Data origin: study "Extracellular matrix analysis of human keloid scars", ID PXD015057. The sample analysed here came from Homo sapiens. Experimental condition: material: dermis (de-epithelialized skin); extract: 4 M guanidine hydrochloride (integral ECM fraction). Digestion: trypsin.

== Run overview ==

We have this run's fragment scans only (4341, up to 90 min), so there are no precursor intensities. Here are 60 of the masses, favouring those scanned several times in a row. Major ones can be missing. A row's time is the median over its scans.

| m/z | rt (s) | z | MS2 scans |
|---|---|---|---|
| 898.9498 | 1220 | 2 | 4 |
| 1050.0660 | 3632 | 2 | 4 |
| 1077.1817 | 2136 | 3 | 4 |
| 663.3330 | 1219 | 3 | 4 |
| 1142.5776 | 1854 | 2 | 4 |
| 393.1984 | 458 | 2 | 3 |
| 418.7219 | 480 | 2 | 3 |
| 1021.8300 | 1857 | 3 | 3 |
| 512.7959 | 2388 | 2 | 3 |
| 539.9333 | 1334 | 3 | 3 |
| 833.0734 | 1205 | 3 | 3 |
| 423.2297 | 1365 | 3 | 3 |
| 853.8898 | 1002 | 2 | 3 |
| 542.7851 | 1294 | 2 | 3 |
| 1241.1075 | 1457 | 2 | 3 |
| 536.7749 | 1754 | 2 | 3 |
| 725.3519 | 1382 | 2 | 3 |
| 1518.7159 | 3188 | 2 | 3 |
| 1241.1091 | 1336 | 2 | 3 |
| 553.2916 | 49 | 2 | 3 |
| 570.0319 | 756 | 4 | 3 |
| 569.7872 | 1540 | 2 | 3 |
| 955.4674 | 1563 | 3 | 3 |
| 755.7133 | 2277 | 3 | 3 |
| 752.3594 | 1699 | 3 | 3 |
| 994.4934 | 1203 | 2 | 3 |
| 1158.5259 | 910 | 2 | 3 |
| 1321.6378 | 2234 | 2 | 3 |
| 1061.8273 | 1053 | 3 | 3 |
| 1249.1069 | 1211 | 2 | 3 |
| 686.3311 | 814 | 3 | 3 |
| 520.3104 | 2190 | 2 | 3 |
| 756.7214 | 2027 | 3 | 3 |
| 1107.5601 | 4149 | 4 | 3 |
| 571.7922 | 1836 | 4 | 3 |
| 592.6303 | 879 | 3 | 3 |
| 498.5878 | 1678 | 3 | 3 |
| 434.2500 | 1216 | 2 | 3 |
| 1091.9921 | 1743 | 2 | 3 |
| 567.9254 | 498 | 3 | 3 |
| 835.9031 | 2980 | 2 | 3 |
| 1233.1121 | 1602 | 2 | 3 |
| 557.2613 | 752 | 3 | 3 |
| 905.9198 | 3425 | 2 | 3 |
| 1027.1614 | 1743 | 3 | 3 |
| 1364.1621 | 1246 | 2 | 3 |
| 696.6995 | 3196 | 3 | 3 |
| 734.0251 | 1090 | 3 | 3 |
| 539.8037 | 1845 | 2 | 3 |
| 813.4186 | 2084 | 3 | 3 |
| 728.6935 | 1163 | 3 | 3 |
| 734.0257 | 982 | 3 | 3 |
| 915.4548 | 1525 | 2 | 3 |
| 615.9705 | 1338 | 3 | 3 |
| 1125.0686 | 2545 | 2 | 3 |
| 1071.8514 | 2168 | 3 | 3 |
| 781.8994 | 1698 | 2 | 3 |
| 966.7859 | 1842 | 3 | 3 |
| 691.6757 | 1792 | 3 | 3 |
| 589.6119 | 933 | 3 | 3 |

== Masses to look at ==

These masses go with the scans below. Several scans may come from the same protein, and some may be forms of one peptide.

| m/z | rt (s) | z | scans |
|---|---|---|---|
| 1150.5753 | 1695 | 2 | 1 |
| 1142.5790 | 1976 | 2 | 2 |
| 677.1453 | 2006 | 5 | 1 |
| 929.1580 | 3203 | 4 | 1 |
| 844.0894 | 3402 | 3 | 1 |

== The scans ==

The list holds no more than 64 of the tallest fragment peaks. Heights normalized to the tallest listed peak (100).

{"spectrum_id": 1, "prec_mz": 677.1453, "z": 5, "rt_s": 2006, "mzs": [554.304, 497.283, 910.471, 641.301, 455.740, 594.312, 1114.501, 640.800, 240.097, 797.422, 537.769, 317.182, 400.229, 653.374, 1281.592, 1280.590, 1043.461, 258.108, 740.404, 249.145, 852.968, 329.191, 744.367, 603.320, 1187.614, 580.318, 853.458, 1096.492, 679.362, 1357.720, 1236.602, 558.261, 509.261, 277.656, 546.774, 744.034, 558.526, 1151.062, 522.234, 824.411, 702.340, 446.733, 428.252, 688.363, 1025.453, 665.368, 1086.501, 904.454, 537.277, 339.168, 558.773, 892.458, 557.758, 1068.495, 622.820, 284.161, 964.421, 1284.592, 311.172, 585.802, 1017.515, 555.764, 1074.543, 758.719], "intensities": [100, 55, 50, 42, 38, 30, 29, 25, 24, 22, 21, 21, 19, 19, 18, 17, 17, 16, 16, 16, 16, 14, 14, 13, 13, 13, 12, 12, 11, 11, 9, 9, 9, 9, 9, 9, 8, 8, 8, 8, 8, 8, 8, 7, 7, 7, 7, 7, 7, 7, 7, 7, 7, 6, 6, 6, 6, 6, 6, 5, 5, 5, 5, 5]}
Identified fragments:
m/z 329.191: y_3 +GPR
m/z 400.229: y_4 +A
m/z 497.283: y_5 +P
m/z 249.145: y_5^2
m/z 554.304: y_6 +G
m/z 277.656: y_6^2
m/z 653.374: y_7 +V
m/z 740.404: y_8 +S
m/z 797.422: y_9 +G
m/z 910.471: y_10 +P[+15.9949]
m/z 455.740: y_10^2
m/z 284.161: b_3 +GLP[+15.9949]
m/z 537.277: y_6-17
m/z 892.458: y_10-18
m/z 446.733: y_10-18^2
m/z 240.097: internal P[+15.9949]GS-18
m/z 258.108: internal P[+15.9949]GS
Possible identities:
  GLP[+15.9949]GLKGHNGLQGLP[+15.9949]GIAGHHGDQGAP[+15.9949]GSVGPAGPR	0.30

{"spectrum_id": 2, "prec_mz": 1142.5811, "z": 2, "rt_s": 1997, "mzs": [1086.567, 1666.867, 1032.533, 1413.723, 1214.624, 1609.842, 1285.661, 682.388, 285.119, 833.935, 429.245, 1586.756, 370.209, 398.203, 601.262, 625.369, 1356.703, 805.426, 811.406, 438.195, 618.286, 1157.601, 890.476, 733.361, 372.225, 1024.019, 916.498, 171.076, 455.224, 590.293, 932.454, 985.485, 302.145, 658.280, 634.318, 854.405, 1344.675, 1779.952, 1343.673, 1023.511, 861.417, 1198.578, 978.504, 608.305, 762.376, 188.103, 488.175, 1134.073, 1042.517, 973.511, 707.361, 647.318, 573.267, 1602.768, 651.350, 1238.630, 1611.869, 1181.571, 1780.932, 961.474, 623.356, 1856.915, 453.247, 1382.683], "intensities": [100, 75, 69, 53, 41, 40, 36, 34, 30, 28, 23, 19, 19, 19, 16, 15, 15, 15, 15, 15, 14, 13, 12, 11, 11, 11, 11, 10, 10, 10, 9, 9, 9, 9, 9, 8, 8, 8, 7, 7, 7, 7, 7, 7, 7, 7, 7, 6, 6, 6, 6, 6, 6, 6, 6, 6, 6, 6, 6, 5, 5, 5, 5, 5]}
Identified fragments:
m/z 372.225: y_4
m/z 429.245: y_5 +G
m/z 625.369: y_7 +PV
m/z 682.388: y_8 +G
m/z 916.498: y_10 +PH
m/z 973.511: y_11 +G
m/z 1086.567: y_12 +P[+15.9949]
m/z 1157.601: y_13 +A
m/z 1214.624: y_14 +G
m/z 1285.661: y_15 +A
m/z 1356.703: y_16 +A
m/z 1413.723: y_17 +G
m/z 707.361: y_17^2
m/z 1609.842: y_19 +PV
m/z 805.426: y_19^2
m/z 1666.867: y_20 +G
m/z 833.935: y_20^2
m/z 1779.952: y_21 +I
m/z 890.476: y_21^2
m/z 1032.533: y_24^2 +P[+15.9949]GN
m/z 618.286: b_6
m/z 1198.578: b_14
m/z 1602.768: b_18
m/z 1024.019: y_24-17^2
m/z 488.175: b_5-17
m/z 601.262: b_6-17
m/z 658.280: b_7-17
m/z 854.405: b_9-17
m/z 590.293: a_6
m/z 1134.073: precursor-17^2
m/z 171.076: internal P[+15.9949]G
m/z 285.119: internal P[+15.9949]GN
m/z 398.203: internal P[+15.9949]GNI
m/z 453.247: internal PVGAAG
m/z 455.224: internal P[+15.9949]GNIG
Possible identities:
  GYP[+15.9949]GNIGPVGAAGAP[+15.9949]GPHGPVGPAGK	0.70

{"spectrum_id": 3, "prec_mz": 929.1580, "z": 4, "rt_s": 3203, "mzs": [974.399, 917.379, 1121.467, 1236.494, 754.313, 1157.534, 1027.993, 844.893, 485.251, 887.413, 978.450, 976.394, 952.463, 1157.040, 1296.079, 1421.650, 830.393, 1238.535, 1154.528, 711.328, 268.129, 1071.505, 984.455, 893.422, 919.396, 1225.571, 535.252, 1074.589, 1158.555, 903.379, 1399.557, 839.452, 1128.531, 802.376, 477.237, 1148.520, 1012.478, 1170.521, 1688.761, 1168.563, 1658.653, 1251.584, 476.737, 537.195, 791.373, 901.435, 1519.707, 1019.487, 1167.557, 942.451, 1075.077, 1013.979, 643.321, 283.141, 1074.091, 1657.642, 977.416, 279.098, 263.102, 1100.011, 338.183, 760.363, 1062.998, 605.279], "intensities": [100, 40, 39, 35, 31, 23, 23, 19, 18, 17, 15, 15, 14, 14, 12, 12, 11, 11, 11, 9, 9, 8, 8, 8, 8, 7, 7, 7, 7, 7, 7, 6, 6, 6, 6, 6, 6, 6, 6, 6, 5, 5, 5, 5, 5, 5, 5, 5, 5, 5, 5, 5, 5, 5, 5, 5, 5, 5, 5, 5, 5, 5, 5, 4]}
Identified fragments:
m/z 338.183: y_2 +YR
m/z 485.251: y_3 +F
m/z 283.141: b_3 +GPQ
m/z 605.279: b_6 +GHQ
m/z 830.393: b_9 +GPA
m/z 887.413: b_10 +G
m/z 984.455: b_11 +P
m/z 1154.528: b_13 +P[+15.9949]G
m/z 1251.584: b_14 +P
m/z 1421.650: b_16 +P[+15.9949]G
m/z 711.328: b_16^2
m/z 1688.761: b_19 +PP[+15.9949]G
m/z 844.893: b_19^2
m/z 893.422: b_20^2 +P
m/z 754.313: y_6-18
m/z 917.379: y_7-18
m/z 974.399: y_8-18
m/z 1121.467: y_9-18
m/z 1236.494: y_10-18
m/z 1399.557: y_11-18
m/z 1657.642: y_15-18
m/z 1658.653: y_15-17
m/z 263.102: internal DF
m/z 268.129: internal GPP[+15.9949]
m/z 279.098: internal YD
m/z 535.252: internal PP[+15.9949]GPP[+15.9949]G
Possible identities:
  GPQGHQGPAGPP[+15.9949]GPP[+15.9949]GPP[+15.9949]GPPGVSGGGYDFGYDGDFYR	0.35

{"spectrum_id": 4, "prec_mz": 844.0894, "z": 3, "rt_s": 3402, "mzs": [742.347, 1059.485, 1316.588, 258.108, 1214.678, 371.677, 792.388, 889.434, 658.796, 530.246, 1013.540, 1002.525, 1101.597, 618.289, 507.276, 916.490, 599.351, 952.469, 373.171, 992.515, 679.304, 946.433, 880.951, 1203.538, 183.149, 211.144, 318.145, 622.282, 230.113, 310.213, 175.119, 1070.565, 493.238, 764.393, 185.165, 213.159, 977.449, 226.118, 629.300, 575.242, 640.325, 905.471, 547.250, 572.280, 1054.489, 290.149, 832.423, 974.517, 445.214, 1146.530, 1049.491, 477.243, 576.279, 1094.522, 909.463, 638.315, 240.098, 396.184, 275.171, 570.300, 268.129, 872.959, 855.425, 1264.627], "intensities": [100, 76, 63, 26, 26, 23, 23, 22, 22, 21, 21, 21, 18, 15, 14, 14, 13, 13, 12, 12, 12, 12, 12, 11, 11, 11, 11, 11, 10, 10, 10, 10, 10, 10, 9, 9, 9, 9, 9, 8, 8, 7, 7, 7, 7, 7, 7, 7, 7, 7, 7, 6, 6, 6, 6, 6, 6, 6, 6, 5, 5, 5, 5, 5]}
Identified fragments:
m/z 175.119: y_1 +R
m/z 290.149: y_2 +D
m/z 572.280: y_5 +PQG
m/z 629.300: y_6 +G
m/z 742.347: y_7 +P[+15.9949]
m/z 371.677: y_7^2
m/z 445.214: y_8^2 +F
m/z 946.433: y_9 +G
m/z 1059.485: y_10 +P[+15.9949]
m/z 530.246: y_10^2
m/z 1203.538: y_12 +GS
m/z 1316.588: y_13 +P[+15.9949]
m/z 658.796: y_13^2
m/z 977.449: y_20^2
m/z 1054.489: y_22^2 +PG
m/z 213.159: b_2 +IV
m/z 310.213: b_3 +P
m/z 1101.597: b_12
m/z 1214.678: b_13 +L
m/z 185.165: a_2
m/z 183.149: internal PL-28
m/z 211.144: internal PL
m/z 226.118: internal PQ
m/z 240.098: internal GAE-18
m/z 258.108: internal GAE
m/z 268.129: internal GPP[+15.9949]
m/z 318.145: internal P[+15.9949]GF
m/z 493.238: internal PGPP[+15.9949]GA
m/z 575.242: internal P[+15.9949]GSP[+15.9949]GF
Possible identities:
  IVPLPGPP[+15.9949]GAEGLP[+15.9949]GSP[+15.9949]GFP[+15.9949]GPQGDR	0.60
  IVPLP[+15.9949]GPPGAEGLP[+15.9949]GSP[+15.9949]GFP[+15.9949]GPQGDR	0.10

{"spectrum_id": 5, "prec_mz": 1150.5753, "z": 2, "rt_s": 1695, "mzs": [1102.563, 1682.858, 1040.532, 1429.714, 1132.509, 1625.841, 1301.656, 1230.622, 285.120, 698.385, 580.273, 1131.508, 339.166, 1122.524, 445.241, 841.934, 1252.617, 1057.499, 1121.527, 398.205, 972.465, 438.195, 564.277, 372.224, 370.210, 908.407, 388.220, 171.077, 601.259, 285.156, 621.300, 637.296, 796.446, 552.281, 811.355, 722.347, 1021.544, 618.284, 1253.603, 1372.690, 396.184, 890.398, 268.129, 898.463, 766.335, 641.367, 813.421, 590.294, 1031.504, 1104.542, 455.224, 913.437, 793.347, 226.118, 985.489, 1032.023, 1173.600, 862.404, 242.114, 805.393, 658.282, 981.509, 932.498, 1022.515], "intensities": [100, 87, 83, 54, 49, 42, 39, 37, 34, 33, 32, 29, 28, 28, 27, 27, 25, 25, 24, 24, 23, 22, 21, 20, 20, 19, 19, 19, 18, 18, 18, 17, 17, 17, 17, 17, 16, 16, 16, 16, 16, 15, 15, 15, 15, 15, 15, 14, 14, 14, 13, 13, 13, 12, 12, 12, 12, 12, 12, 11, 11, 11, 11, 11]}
Identified fragments:
m/z 388.220: y_4
m/z 445.241: y_5 +G
m/z 641.367: y_7 +PV
m/z 698.385: y_8 +G
m/z 932.498: y_10 +PH
m/z 1102.563: y_12 +P[+15.9949]G
m/z 1173.600: y_13 +A
m/z 1230.622: y_14 +G
m/z 1301.656: y_15 +A
m/z 1372.690: y_16 +A
m/z 1429.714: y_17 +G
m/z 1625.841: y_19 +PV
m/z 813.421: y_19^2
m/z 1682.858: y_20 +G
m/z 841.934: y_20^2
m/z 1040.532: y_24^2
m/z 618.284: b_6
m/z 370.210: y_4-18
m/z 1032.023: y_24-17^2
m/z 601.259: b_6-17
m/z 658.282: b_7-17
m/z 590.294: a_6
m/z 171.077: internal P[+15.9949]G
m/z 242.114: internal GAP[+15.9949]
m/z 268.129: internal P[+15.9949]GP
m/z 285.120: internal P[+15.9949]GN
m/z 285.156: internal GNI
m/z 339.166: internal AP[+15.9949]GP
m/z 398.205: internal P[+15.9949]GNI
m/z 455.224: internal P[+15.9949]GNIG
m/z 552.281: internal P[+15.9949]GNIGP
Possible identities:
  GYP[+15.9949]GNIGPVGAAGAP[+15.9949]GPHGPVGP[+15.9949]AGK	0.70

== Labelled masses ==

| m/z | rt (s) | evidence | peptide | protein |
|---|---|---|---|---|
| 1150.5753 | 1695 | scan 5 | GYP[+15.9949]GNIGPVGAAGAP[+15.9949]GPHGPVGP[+15.9949]AGK (uncertain) | COL1A2, if the peptide is right |
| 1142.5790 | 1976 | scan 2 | GYP[+15.9949]GNIGPVGAAGAP[+15.9949]GPHGPVGPAGK (uncertain) | COL1A2, if the peptide is right |
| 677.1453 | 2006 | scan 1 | GLP[+15.9949]GLKGHNGLQGLP[+15.9949]GIAGHHGDQGAP[+15.9949]GSVGPAGPR (only a guess) | COL1A2, if the peptide is right |
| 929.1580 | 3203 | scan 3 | GPQGHQGPAGPP[+15.9949]GPP[+15.9949]GPP[+15.9949]GPPGVSGGGYDFGYDGDFYR (only a guess) | COL1A2, if the peptide is right |
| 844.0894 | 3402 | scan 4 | IVPLPGPP[+15.9949]GAEGLP[+15.9949]GSP[+15.9949]GFP[+15.9949]GPQGDR (uncertain) | COL4A1, if the peptide is right |